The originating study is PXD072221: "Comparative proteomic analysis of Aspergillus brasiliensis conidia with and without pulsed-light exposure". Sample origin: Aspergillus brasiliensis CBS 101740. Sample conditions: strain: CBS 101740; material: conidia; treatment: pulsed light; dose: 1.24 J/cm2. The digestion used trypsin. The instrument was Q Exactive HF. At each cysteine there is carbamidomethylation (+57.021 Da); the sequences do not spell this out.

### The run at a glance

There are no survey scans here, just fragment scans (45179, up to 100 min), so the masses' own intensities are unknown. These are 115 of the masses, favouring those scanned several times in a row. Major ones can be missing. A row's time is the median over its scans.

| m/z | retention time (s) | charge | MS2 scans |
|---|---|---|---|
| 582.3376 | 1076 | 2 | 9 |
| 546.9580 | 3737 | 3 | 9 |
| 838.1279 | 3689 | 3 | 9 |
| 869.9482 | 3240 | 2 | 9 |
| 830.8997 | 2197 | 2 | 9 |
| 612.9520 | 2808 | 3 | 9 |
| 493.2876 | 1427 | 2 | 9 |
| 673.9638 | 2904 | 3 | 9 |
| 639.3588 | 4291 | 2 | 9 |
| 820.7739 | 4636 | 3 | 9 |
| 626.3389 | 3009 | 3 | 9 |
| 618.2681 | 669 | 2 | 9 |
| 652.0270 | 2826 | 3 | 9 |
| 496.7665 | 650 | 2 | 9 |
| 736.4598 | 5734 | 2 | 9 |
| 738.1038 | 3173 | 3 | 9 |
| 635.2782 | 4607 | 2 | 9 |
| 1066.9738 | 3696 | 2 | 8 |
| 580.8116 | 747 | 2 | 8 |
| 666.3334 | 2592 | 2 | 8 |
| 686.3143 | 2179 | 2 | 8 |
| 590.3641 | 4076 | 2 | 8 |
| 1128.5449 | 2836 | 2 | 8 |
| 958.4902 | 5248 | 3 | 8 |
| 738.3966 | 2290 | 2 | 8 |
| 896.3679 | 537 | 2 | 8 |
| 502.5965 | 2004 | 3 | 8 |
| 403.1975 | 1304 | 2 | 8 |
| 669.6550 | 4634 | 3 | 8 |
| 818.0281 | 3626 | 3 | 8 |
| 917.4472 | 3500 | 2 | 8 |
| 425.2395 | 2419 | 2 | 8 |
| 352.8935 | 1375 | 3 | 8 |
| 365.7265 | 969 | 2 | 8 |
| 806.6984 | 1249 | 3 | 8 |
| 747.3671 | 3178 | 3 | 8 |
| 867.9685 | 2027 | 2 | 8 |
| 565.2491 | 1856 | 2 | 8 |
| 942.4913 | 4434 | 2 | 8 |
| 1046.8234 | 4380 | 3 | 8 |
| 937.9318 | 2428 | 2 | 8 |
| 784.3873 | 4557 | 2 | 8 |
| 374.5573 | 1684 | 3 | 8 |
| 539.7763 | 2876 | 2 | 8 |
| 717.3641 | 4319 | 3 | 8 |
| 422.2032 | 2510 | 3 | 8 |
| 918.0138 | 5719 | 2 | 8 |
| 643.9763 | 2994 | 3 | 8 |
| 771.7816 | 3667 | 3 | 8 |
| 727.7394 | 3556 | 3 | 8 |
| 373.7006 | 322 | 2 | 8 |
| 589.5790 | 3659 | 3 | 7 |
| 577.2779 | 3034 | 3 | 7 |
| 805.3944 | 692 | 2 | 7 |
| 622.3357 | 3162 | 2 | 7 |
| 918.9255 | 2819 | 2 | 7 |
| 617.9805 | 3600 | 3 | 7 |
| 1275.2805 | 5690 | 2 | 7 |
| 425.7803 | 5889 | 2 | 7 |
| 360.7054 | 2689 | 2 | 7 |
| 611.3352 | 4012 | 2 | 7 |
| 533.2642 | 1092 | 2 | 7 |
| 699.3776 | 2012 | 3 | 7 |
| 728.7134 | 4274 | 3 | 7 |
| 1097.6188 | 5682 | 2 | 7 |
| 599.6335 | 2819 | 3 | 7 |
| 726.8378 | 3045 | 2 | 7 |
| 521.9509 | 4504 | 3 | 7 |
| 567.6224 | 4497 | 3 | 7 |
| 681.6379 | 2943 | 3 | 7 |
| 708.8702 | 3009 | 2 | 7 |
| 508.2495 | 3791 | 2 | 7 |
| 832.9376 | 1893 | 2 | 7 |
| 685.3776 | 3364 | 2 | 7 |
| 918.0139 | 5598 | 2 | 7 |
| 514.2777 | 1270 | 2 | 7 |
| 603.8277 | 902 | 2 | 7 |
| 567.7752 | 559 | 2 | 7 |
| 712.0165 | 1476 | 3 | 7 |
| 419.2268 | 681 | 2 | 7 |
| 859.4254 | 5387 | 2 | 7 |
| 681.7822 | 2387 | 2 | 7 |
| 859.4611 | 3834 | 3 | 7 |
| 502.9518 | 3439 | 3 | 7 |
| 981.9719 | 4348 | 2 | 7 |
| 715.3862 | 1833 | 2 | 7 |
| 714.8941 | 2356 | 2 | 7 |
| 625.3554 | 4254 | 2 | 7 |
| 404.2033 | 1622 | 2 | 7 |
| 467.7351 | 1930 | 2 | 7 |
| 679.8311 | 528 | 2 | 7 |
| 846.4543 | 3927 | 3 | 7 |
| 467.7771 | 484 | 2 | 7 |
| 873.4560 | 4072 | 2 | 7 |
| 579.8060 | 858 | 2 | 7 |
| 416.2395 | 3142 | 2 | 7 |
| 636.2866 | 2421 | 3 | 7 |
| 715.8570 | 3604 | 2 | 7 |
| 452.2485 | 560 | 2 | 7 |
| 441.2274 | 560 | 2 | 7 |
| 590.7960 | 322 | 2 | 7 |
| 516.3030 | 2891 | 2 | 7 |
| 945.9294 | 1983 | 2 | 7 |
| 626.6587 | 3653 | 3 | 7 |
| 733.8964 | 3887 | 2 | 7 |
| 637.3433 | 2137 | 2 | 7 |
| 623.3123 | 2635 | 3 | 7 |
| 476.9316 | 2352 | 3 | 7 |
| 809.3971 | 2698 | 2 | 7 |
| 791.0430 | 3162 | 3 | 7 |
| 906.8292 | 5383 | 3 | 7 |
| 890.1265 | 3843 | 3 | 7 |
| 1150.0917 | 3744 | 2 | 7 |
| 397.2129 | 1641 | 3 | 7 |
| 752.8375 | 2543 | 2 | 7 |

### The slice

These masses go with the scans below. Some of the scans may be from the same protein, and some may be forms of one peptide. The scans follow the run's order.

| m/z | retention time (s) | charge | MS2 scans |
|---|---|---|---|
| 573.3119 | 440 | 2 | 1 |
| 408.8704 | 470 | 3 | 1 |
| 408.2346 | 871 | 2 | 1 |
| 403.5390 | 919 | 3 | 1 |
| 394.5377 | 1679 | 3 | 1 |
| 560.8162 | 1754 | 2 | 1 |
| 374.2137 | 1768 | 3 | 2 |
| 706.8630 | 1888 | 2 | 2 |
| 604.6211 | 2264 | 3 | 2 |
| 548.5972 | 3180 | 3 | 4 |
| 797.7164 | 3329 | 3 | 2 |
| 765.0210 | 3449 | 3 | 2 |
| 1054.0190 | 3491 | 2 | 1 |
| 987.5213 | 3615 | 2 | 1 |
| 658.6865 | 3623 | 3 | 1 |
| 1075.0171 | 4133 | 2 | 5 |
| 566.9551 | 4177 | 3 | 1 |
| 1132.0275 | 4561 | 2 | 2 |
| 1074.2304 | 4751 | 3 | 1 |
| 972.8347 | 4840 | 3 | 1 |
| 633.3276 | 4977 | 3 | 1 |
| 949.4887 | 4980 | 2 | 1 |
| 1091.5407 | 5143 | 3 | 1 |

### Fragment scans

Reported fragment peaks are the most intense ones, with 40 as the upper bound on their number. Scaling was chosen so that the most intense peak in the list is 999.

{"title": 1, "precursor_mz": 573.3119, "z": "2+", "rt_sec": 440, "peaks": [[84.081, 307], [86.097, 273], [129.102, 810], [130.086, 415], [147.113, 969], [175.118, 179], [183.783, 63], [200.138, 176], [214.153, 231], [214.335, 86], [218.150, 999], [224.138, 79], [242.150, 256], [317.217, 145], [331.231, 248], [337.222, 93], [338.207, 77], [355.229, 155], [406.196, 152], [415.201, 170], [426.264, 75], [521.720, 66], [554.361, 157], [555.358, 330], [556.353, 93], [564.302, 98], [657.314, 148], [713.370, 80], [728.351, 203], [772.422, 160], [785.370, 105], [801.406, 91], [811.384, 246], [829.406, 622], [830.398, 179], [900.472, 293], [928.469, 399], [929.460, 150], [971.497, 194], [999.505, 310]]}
Ion assignments: imm. K-NH3 = 84.081, imm. L/I = 86.097, y1-H2O = 129.102, y1-NH3 = 130.086, y1 = 147.113, y2-H2O = 200.138, y2 = 218.150, y3 = 317.217, b7-H2O++ = 406.196, b7++ = 415.201, prec-H2O++ = 564.302, b5 = 657.314, b6 = 728.351, a7 = 801.406, b7-H2O = 811.384, b7 = 829.406, a8 = 900.472, b8 = 928.469, b9 = 999.505
Likeliest peptide: LREEEATVAK
Assignment confidence: secure
From: Obg-like ATPase 1 (ASPBRDRAFT_122179, A0A1L9UQP3)

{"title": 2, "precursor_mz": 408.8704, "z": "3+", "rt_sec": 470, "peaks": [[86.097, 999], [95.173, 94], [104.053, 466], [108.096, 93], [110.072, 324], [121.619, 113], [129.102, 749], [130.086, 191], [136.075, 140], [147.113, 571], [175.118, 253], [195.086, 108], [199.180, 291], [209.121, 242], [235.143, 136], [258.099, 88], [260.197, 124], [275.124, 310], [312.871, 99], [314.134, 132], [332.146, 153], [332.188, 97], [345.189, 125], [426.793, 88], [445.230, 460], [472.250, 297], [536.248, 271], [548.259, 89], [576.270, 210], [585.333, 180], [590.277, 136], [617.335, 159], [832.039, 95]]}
Ion assignments: imm. L/I = 86.097, imm. M = 104.053, imm. H = 110.072, y1-H2O = 129.102, y1-NH3 = 130.086, y1 = 147.113, internal HG = 195.086, b2 = 275.124, b3-H2O = 314.134, b3 = 332.146, y3 = 332.188, b4 = 445.230, y5-CH4SO = 472.250, y5 = 536.248, b5 = 576.270, y6-CH4SO = 585.333
Likeliest peptide: HHGIMIGM[Oxidation]GQK
Assignment confidence: secure
From: Actin, gamma (ASPBRDRAFT_46489, A0A1L9UBY1)

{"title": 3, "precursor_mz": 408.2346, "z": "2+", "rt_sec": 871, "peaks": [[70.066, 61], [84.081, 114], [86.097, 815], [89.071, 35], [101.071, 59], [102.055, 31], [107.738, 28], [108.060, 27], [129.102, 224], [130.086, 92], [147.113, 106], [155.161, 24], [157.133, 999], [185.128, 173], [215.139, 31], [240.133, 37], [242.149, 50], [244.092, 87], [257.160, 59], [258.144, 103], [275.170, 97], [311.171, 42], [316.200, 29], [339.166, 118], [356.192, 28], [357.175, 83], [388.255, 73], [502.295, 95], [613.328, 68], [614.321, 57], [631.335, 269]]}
Ion assignments: imm. K-NH3 = 84.081, imm. L/I = 86.097, imm. Q = 101.071, imm. E = 102.055, y1-H2O = 129.102, y1-NH3 = 130.086, y1 = 147.113, a2 = 157.133, b2 = 185.128, internal LQ = 242.149, internal EN = 244.092, y2-H2O = 257.160, y2-NH3 = 258.144, y2 = 275.170, internal LEN-H2O = 339.166, internal NLQ = 356.192, internal LEN = 357.175, y3 = 388.255, y4 = 502.295, y5-H2O = 613.328, y5-NH3 = 614.321, y5 = 631.335
Likeliest peptide: ALENLQK
Assignment confidence: secure
From: Obg-like ATPase 1 (ASPBRDRAFT_122179, A0A1L9UQP3)

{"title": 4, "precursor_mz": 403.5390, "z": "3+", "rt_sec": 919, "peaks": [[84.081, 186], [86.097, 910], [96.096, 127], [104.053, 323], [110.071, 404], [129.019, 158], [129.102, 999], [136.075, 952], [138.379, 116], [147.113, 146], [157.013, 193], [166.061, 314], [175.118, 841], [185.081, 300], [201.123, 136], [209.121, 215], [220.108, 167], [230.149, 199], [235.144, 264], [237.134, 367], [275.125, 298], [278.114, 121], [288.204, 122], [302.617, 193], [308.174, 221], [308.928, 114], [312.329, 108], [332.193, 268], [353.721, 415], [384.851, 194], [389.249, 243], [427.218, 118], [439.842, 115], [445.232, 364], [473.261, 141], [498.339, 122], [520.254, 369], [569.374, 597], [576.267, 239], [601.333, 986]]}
Relative to scan 2, the neutral mass is about 15.99 Da lighter. Recurring here: that scan's b2, b4, b5, y1 and y3. Shifted by that mass: scan 2's y5 to 520.254.
Ion assignments: imm. K-NH3 = 84.081, imm. L/I = 86.097, imm. M = 104.053, imm. H = 110.071, y1-H2O = 129.102, y1 = 147.113, b2 = 275.125, internal HGI = 308.174, y3 = 332.193, b4-H2O = 427.218, b4 = 445.232, y5 = 520.254, b5 = 576.267
Likeliest peptide: HHGIMIGMGQK
Assignment confidence: secure
From: Actin, gamma (ASPBRDRAFT_46489, A0A1L9UBY1)

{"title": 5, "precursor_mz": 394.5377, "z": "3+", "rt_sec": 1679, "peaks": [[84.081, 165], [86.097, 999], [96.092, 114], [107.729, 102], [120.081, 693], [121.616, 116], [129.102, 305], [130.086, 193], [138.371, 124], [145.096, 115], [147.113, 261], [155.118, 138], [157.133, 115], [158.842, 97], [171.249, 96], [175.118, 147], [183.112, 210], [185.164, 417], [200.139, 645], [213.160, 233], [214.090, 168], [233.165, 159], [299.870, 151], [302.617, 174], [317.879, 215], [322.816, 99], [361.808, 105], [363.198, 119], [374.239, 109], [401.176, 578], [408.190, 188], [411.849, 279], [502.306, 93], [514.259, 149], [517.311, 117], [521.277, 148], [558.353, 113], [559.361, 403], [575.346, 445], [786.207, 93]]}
Ion assignments: imm. K-NH3 = 84.081, imm. L/I = 86.097, imm. F = 120.081, y1-H2O = 129.102, y1-NH3 = 130.086, y1 = 147.113, b3 = 401.176, y3 = 408.190, b4 = 514.259, y4 = 521.277
Likeliest peptide: REDIFICTK
Assignment confidence: secure
From: D-xylose reductase [NAD(P)H] (ASPBRDRAFT_40027, A0A1L9USV6)

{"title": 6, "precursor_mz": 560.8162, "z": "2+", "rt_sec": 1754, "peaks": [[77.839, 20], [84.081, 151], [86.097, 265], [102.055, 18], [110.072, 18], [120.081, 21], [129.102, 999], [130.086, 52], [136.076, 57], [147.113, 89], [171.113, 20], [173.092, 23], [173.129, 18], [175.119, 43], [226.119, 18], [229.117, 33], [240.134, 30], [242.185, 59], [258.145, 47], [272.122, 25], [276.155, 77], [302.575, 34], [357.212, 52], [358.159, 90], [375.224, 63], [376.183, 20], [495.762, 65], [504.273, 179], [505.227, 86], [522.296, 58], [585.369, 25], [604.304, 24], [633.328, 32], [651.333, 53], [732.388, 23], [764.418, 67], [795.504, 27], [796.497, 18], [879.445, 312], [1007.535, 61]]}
Ion assignments: imm. K-NH3 = 84.081, imm. L/I = 86.097, imm. E = 102.055, imm. F = 120.081, y1-H2O = 129.102, y1-NH3 = 130.086, y1 = 147.113, internal DI = 229.117, b2 = 242.185, y2-H2O = 258.145, y2 = 276.155, b3 = 357.212, internal DIE = 358.159, y3 = 375.224, y8-NH3++ = 495.762, y8++ = 504.273, internal DIEF = 505.227, y4 = 522.296, y5-H2O = 633.328, y5 = 651.333, y6 = 764.418, y7 = 879.445, y8 = 1007.535
Likeliest peptide: IKDIEFVEK
Assignment confidence: secure
From: Obg-like ATPase 1 (ASPBRDRAFT_122179, A0A1L9UQP3)

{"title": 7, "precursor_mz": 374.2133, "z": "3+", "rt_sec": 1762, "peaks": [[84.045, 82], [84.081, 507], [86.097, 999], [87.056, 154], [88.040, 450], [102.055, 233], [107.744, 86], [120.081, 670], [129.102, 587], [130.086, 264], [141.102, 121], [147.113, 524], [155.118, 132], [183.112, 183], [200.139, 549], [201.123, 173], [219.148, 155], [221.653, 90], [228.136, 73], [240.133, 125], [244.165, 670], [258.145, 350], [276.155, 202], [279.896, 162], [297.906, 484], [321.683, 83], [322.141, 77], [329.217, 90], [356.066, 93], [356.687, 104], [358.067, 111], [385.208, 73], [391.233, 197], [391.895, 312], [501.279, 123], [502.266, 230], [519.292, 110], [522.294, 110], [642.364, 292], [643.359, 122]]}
The same neutral mass as scan 6, at another charge and at about the same time. Shared peaks include that scan's y1, y2 and y4.
Ion assignments: imm. E-H2O = 84.045, imm. K-NH3 = 84.081, imm. L/I = 86.097, imm. D = 88.040, imm. E = 102.055, imm. F = 120.081, y1-H2O = 129.102, y1-NH3 = 130.086, y1 = 147.113, y2-H2O = 258.145, y2 = 276.155, a3 = 329.217, y4 = 522.294
Likeliest peptide: IKDIEFVEK
Assignment confidence: probable
From: Obg-like ATPase 1 (ASPBRDRAFT_122179, A0A1L9UQP3)

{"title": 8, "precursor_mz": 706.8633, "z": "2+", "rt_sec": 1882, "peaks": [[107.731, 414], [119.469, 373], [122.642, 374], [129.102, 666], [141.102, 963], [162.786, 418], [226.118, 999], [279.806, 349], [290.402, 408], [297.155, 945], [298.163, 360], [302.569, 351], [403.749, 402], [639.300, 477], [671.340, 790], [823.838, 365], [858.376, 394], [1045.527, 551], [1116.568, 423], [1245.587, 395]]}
Ion assignments: y1-H2O = 129.102, a2 = 141.102, b3 = 226.118, b4 = 297.155, y5 = 639.300, y13++ = 671.340, y9 = 1045.527, y10 = 1116.568
Likeliest peptide: APGAAGVIHTDFEK
Assignment confidence: probable
From: Obg-like ATPase 1 (ASPBRDRAFT_122179, A0A1L9UQP3)

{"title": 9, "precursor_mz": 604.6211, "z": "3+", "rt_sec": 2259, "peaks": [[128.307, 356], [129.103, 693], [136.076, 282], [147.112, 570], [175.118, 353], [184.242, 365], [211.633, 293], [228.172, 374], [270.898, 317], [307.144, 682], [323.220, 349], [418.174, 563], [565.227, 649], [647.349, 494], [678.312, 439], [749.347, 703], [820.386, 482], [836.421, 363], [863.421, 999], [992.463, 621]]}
Ion assignments: y1-H2O = 129.103, y1 = 147.112, y2 = 307.144, y3-H2O = 418.174, y4 = 565.227, b5 = 647.349, y5 = 678.312, y6 = 749.347, y7 = 820.386, b7 = 863.421, b8 = 992.463
Likeliest peptide: LTRFESEEAALEECK
Assignment confidence: secure
From: Obg-like ATPase 1 (ASPBRDRAFT_122179, A0A1L9UQP3)

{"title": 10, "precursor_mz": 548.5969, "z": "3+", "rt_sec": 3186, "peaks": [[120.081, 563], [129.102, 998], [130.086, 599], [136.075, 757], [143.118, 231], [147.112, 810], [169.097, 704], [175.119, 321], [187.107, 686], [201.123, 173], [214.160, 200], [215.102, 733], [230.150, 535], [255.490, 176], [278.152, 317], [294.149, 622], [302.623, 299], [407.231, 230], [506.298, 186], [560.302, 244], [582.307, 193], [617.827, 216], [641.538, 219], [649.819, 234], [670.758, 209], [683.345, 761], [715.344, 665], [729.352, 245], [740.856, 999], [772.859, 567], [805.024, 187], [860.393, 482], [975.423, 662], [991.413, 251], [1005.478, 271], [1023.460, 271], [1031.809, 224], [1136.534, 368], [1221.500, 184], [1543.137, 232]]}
Ion assignments: y1-H2O = 129.102, y1-NH3 = 130.086, imm. Y = 136.075, y1 = 147.112, a2 = 187.107, b2 = 215.102, y2-CH4SO = 230.150, y2 = 294.149, y3 = 407.231, y4-CH4SO = 506.298, y11-CH4SO++ = 617.827, y11++ = 649.819, y12-CH4SO++ = 683.345, y12++ = 715.344, y13-CH4SO++ = 740.856, y13++ = 772.859
Likeliest peptide: VDMAGRDLTDYLM[Oxidation]K
Assignment confidence: probable
From: Actin, gamma (ASPBRDRAFT_46489, A0A1L9UBY1)

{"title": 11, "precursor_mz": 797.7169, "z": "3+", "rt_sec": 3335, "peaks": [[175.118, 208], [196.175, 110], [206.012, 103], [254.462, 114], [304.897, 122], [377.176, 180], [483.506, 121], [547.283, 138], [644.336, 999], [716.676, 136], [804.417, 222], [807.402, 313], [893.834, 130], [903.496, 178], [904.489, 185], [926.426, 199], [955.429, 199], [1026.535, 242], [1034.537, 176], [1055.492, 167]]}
Ion assignments: y1 = 175.118, y3 = 377.176, y5 = 547.283, y6 = 644.336, y20+++ = 716.676, b7 = 804.417, y7 = 807.402, b8 = 903.496, b9 = 1034.537, y9 = 1055.492
Likeliest peptide: KDLYGNIVMSGGTTM[Oxidation]YPGISDR
Assignment confidence: probable
From: Actin, gamma (ASPBRDRAFT_46489, A0A1L9UBY1)

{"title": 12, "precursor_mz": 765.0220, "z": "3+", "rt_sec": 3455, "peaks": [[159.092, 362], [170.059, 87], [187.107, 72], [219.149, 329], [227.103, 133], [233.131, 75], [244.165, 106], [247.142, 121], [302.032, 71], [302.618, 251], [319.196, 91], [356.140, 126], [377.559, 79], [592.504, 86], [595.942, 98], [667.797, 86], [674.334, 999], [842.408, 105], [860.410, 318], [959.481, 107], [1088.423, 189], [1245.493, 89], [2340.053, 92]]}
Ion assignments: imm. W = 159.092, a2 = 219.149, internal PE = 227.103, b2 = 247.142, y3 = 319.196, y6 = 674.334, y7-H2O = 842.408, y7 = 860.410, y8 = 959.481
Likeliest peptide: FVNM[Oxidation]KDTFGYDVWPEETAK
Assignment confidence: probable
From: D-xylose reductase [NAD(P)H] (ASPBRDRAFT_40027, A0A1L9USV6)

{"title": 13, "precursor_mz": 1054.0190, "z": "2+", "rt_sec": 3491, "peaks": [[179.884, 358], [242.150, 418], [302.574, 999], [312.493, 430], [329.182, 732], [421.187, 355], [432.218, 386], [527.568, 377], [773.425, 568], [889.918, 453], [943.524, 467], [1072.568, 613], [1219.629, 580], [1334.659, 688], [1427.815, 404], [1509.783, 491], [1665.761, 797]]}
Ion assignments: internal IQ = 242.150, b3 = 329.182, y4 = 432.218, y7 = 773.425, y16++ = 889.918, y9 = 943.524, y10 = 1072.568, y11 = 1219.629, y12 = 1334.659, y15 = 1665.761
Likeliest peptide: SIQLSDEDFEAVNKVAEGR
Assignment confidence: probable
From: D-xylose reductase [NAD(P)H] (ASPBRDRAFT_40027, A0A1L9USV6)

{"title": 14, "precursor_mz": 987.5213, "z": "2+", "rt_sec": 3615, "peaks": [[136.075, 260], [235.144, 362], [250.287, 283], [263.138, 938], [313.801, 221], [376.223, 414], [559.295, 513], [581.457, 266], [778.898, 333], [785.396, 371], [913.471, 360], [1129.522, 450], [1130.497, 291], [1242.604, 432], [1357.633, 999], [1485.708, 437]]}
Ion assignments: imm. Y = 136.075, a2 = 235.144, b2 = 263.138, b3 = 376.223, y4 = 559.295, y6 = 785.396, y9 = 1129.522, y10 = 1242.604, y11 = 1357.633
Likeliest peptide: YVILKDLTENPEPTWR
Assignment confidence: secure
From: D-xylose reductase [NAD(P)H] (ASPBRDRAFT_40027, A0A1L9USV6)

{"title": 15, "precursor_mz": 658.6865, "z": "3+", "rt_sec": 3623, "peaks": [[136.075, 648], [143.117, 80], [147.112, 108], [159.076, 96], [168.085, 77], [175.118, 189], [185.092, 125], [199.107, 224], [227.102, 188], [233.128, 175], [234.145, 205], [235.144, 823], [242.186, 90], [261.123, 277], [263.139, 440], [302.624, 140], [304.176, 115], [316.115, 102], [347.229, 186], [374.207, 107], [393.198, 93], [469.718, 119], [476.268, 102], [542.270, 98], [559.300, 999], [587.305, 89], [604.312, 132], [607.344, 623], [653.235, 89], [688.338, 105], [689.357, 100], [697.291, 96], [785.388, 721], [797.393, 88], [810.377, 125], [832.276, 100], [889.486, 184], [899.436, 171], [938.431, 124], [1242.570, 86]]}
Same neutral mass as scan 14, in a different charge state and at about the same time. Shared peaks include scan 14's b2, y4 and y6.
Ion assignments: imm. Y = 136.075, y1 = 175.118, internal PT = 199.107, internal PE = 227.102, a2 = 235.144, internal LK = 242.186, b2 = 263.139, y6++ = 393.198, y4-NH3 = 542.270, y4 = 559.300, y5 = 688.338, y6 = 785.388, y7 = 899.436
Likeliest peptide: YVILKDLTENPEPTWR
Assignment confidence: probable
From: D-xylose reductase [NAD(P)H] (ASPBRDRAFT_40027, A0A1L9USV6)

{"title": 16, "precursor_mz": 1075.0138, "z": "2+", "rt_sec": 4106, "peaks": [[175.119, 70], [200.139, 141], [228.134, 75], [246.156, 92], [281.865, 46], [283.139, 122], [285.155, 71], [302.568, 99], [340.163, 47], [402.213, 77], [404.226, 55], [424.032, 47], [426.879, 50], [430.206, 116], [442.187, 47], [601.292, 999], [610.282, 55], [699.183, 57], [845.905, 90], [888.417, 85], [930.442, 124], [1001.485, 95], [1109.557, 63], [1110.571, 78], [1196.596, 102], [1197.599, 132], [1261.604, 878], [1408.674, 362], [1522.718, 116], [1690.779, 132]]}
Ion assignments: y1 = 175.119, y2 = 246.156, internal NPA = 283.139, internal LGN = 285.155, internal GNPA = 340.163, internal PANF = 430.206, b5-NH3 = 442.187, y5 = 601.292, b7-NH3 = 610.282, y15++ = 845.905, b9 = 888.417, y8 = 930.442, y9 = 1001.485, y11 = 1261.604, y12 = 1408.674, y13 = 1522.718
Likeliest peptide: SSLGNPANFPYATIDPEEAR
Assignment confidence: probable
From: Obg-like ATPase 1 (ASPBRDRAFT_122179, A0A1L9UQP3)

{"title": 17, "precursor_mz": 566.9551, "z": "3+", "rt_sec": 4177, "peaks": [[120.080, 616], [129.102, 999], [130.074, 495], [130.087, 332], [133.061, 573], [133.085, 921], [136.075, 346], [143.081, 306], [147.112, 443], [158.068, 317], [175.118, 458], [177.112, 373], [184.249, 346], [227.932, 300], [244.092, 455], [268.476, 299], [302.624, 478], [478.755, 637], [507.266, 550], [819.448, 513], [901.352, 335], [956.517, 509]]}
Ion assignments: imm. F = 120.080, y1 = 175.118, b2 = 244.092, y9++ = 478.755, y5 = 507.266, y8 = 819.448
Likeliest peptide: DQTADLVHQALGAGFR
Assignment confidence: probable
From: NADP-dependent oxidoreductase domain-containing protein (ASPBRDRAFT_125221, A0A1L9UKC3)

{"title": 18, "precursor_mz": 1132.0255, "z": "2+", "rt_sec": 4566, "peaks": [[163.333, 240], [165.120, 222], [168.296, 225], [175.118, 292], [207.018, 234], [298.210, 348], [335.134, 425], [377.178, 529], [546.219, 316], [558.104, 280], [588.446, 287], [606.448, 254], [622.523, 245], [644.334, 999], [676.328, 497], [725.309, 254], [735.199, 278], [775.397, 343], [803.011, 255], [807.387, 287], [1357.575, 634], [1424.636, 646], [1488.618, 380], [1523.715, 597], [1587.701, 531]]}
Compared with scan 11, this peptide measures about 128.09 Da lighter. Shared peaks include scan 11's y1, y3, y6 and y7. Moved by the same mass: that scan's b7 to 676.328 (b6 here), b8 to 775.397 (b7 here).
Ion assignments: y1 = 175.118, internal YGN = 335.134, y3 = 377.178, b5-NH3 = 546.219, y6 = 644.334, b6 = 676.328, b7 = 775.397, y7 = 807.387, y14-CH4SO = 1424.636, y15-CH4SO = 1523.715, y15 = 1587.701
Likeliest peptide: DLYGNIVMSGGTTM[Oxidation]YPGISDR
Assignment confidence: favoured
Competing matches: DLYGNIVM[Oxidation]SGGTTMYPGISDR (outside chance)
The doubt is over which residue is modified.
From: Actin, gamma (ASPBRDRAFT_46489, A0A1L9UBY1)

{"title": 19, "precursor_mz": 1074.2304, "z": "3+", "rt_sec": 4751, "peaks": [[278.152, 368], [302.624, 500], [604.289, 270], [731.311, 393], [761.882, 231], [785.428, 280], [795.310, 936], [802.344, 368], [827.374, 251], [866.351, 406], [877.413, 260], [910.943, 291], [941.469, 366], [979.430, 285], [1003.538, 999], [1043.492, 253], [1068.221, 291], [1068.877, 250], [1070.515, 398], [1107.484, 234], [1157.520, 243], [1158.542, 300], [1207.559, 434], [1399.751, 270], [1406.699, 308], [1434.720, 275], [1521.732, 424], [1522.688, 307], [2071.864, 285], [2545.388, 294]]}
Ion assignments: y2 = 278.152, y10++ = 604.289, b7 = 785.428, y17++ = 910.943, y8 = 941.469, b9 = 1003.538, prec-NH3+++ = 1068.221, y9 = 1070.515, y10 = 1207.559, b13 = 1399.751, b27-NH3++ = 1406.699, y14 = 1521.732
Likeliest peptide: FRAPEALFAPSVLGLESGGIHETTFNSIMK with an M+1 precursor
Assignment confidence: probable
From: Actin, gamma (ASPBRDRAFT_46489, A0A1L9UBY1)

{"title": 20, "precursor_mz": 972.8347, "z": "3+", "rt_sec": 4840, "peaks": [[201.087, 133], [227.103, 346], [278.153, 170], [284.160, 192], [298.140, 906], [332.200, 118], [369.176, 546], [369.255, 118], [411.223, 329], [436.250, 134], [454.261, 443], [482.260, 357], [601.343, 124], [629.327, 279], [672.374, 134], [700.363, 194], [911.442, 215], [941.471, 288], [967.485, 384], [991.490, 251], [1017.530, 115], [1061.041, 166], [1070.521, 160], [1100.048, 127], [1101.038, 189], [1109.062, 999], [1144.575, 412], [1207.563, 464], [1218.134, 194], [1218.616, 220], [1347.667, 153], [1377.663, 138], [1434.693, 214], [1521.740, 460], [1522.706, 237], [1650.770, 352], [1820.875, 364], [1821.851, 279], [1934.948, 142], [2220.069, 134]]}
Ion assignments: internal EA = 201.087, internal PE = 227.103, y2 = 278.153, internal PSV = 284.160, b3 = 298.140, b4 = 369.176, internal PEAL = 411.223, a5 = 454.261, b5 = 482.260, b6 = 629.327, a7 = 672.374, b7 = 700.363, y8 = 941.471, y18++ = 967.485, y9 = 1070.521, y21-H2O++ = 1100.048, y21++ = 1109.062, y22++ = 1144.575, y10 = 1207.563, y23++ = 1218.134, y12 = 1377.663, y13 = 1434.693, y14 = 1521.740, y15 = 1650.770, y17 = 1820.875
Likeliest peptide: APEALFAPSVLGLESGGIHETTFNSIMK
Assignment confidence: secure
From: Actin, gamma (ASPBRDRAFT_46489, A0A1L9UBY1)

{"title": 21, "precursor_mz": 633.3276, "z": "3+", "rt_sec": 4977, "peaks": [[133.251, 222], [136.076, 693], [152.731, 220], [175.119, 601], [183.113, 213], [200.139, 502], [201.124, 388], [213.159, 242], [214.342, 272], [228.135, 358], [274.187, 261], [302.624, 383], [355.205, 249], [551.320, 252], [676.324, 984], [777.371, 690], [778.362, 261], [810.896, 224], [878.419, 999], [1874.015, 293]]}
Ion assignments: y1 = 175.119, a2 = 200.139, internal VL = 213.159, b2 = 228.135, y2 = 274.187, b5-NH3 = 551.320, y6 = 676.324, y7 = 777.371, y8 = 878.419
Likeliest peptide: QVLNLASFFTTGTDEVR
Assignment confidence: probable
From: Obg-like ATPase 1 (ASPBRDRAFT_122179, A0A1L9UQP3)

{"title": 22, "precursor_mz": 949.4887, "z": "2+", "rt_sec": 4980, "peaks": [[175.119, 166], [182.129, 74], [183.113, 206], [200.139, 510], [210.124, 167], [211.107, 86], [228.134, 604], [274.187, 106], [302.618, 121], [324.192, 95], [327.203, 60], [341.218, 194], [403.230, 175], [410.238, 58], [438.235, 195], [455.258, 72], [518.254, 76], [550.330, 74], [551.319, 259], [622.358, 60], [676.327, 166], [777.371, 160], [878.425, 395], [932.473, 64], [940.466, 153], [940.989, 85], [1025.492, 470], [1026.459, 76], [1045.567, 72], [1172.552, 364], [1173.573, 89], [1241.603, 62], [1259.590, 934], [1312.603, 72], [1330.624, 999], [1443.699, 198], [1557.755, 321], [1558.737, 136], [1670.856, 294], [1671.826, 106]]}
The same neutral mass as scan 21, in a different charge state and at about the same time. Recurring here: scan 21's b2, y1, y2, y6, y7 and y8.
Ion assignments: y1 = 175.119, a2 = 200.139, b2-H2O = 210.124, b2-NH3 = 211.107, b2 = 228.134, y2 = 274.187, b3-NH3 = 324.192, internal VLN = 327.203, b3 = 341.218, y3 = 403.230, b4-NH3 = 438.235, b4 = 455.258, y4 = 518.254, b5-H2O = 550.330, b5-NH3 = 551.319, b6-NH3 = 622.358, y6 = 676.327, y7 = 777.371, y8 = 878.425, y9 = 1025.492, y10 = 1172.552, y11 = 1259.590, y12-H2O = 1312.603, y12 = 1330.624, y13 = 1443.699, y14 = 1557.755, y15 = 1670.856
Likeliest peptide: QVLNLASFFTTGTDEVR
Assignment confidence: secure
From: Obg-like ATPase 1 (ASPBRDRAFT_122179, A0A1L9UQP3)

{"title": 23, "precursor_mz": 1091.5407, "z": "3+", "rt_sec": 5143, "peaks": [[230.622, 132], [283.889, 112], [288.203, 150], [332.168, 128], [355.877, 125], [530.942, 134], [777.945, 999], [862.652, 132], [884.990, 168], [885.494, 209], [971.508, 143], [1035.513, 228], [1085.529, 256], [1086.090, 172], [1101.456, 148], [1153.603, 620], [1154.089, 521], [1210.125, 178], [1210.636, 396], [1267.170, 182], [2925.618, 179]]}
Ion assignments: y2 = 288.203, y13++ = 777.945, y15++ = 884.990, y15++ iso1 = 885.494, b9 = 1101.456, y20++ = 1153.603, y21++ = 1210.125, y21++ iso1 = 1210.636
Likeliest peptide: CFDDAEIIHVEGDVDPIRDLTIISEELR with an M+3 precursor
Assignment confidence: uncertain
From: Obg-like ATPase 1 (ASPBRDRAFT_122179, A0A1L9UQP3), if the peptide is right

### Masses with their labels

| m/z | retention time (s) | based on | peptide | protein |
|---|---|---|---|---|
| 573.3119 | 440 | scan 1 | LREEEATVAK | Obg-like ATPase 1 (A0A1L9UQP3) |
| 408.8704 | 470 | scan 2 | HHGIMIGM[Oxidation]GQK | Actin, gamma (A0A1L9UBY1) |
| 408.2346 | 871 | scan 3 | ALENLQK | Obg-like ATPase 1 (A0A1L9UQP3) |
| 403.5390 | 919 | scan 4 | HHGIMIGMGQK | Actin, gamma (A0A1L9UBY1) |
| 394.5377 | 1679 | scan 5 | REDIFICTK | D-xylose reductase [NAD(P)H] (A0A1L9USV6) |
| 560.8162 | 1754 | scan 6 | IKDIEFVEK | Obg-like ATPase 1 (A0A1L9UQP3) |
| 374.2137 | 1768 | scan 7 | IKDIEFVEK | Obg-like ATPase 1 (A0A1L9UQP3) |
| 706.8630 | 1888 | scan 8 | APGAAGVIHTDFEK | Obg-like ATPase 1 (A0A1L9UQP3) |
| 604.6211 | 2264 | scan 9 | LTRFESEEAALEECK | Obg-like ATPase 1 (A0A1L9UQP3) |
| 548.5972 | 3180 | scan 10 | VDMAGRDLTDYLM[Oxidation]K | Actin, gamma (A0A1L9UBY1) |
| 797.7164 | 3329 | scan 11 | KDLYGNIVMSGGTTM[Oxidation]YPGISDR | Actin, gamma (A0A1L9UBY1) |
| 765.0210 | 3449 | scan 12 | FVNM[Oxidation]KDTFGYDVWPEETAK | D-xylose reductase [NAD(P)H] (A0A1L9USV6) |
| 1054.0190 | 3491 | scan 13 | SIQLSDEDFEAVNKVAEGR | D-xylose reductase [NAD(P)H] (A0A1L9USV6) |
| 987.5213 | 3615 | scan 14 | YVILKDLTENPEPTWR | D-xylose reductase [NAD(P)H] (A0A1L9USV6) |
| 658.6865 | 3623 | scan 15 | YVILKDLTENPEPTWR | D-xylose reductase [NAD(P)H] (A0A1L9USV6) |
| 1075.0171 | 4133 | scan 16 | SSLGNPANFPYATIDPEEAR | Obg-like ATPase 1 (A0A1L9UQP3) |
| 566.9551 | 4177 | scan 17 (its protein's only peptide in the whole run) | DQTADLVHQALGAGFR | NADP-dependent oxidoreductase domain-containing protein (A0A1L9UKC3) (rests on one peptide) |
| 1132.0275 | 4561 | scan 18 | DLYGNIVMSGGTTM[Oxidation]YPGISDR (site uncertain) | Actin, gamma (A0A1L9UBY1) |
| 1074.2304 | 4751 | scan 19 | FRAPEALFAPSVLGLESGGIHETTFNSIMK with an M+1 precursor | Actin, gamma (A0A1L9UBY1) |
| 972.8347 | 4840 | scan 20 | APEALFAPSVLGLESGGIHETTFNSIMK | Actin, gamma (A0A1L9UBY1) |
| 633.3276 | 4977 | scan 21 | QVLNLASFFTTGTDEVR | Obg-like ATPase 1 (A0A1L9UQP3) |
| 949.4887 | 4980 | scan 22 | QVLNLASFFTTGTDEVR | Obg-like ATPase 1 (A0A1L9UQP3) |
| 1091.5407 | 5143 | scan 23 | CFDDAEIIHVEGDVDPIRDLTIISEELR with an M+3 precursor (uncertain) | Obg-like ATPase 1 (A0A1L9UQP3), if the peptide is right |

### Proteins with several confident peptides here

- Scans 1, 3, 6, 7, 8, 9, 16, 21 and 22: 7 peptides of Obg-like ATPase 1 (ASPBRDRAFT_122179, A0A1L9UQP3). These scans cover residues 43-62, 153-168, 182-191, 272-286, 303-319 and 329-342 of its 579 residues. Scan 23 may belong here too.
- Scans 2, 4, 10, 11, 18, 19 and 20: 6 peptides of Actin, gamma (ASPBRDRAFT_46489, A0A1L9UBY1). These scans cover residues 40-50, 178-191, 255-284 and 291-312 of its 375 residues.
- Scans 5, 12, 13, 14 and 15: 4 peptides of D-xylose reductase [NAD(P)H] (ASPBRDRAFT_40027, A0A1L9USV6). These scans cover residues 75-83, 137-152, 281-299 and 303-321 of its 325 residues.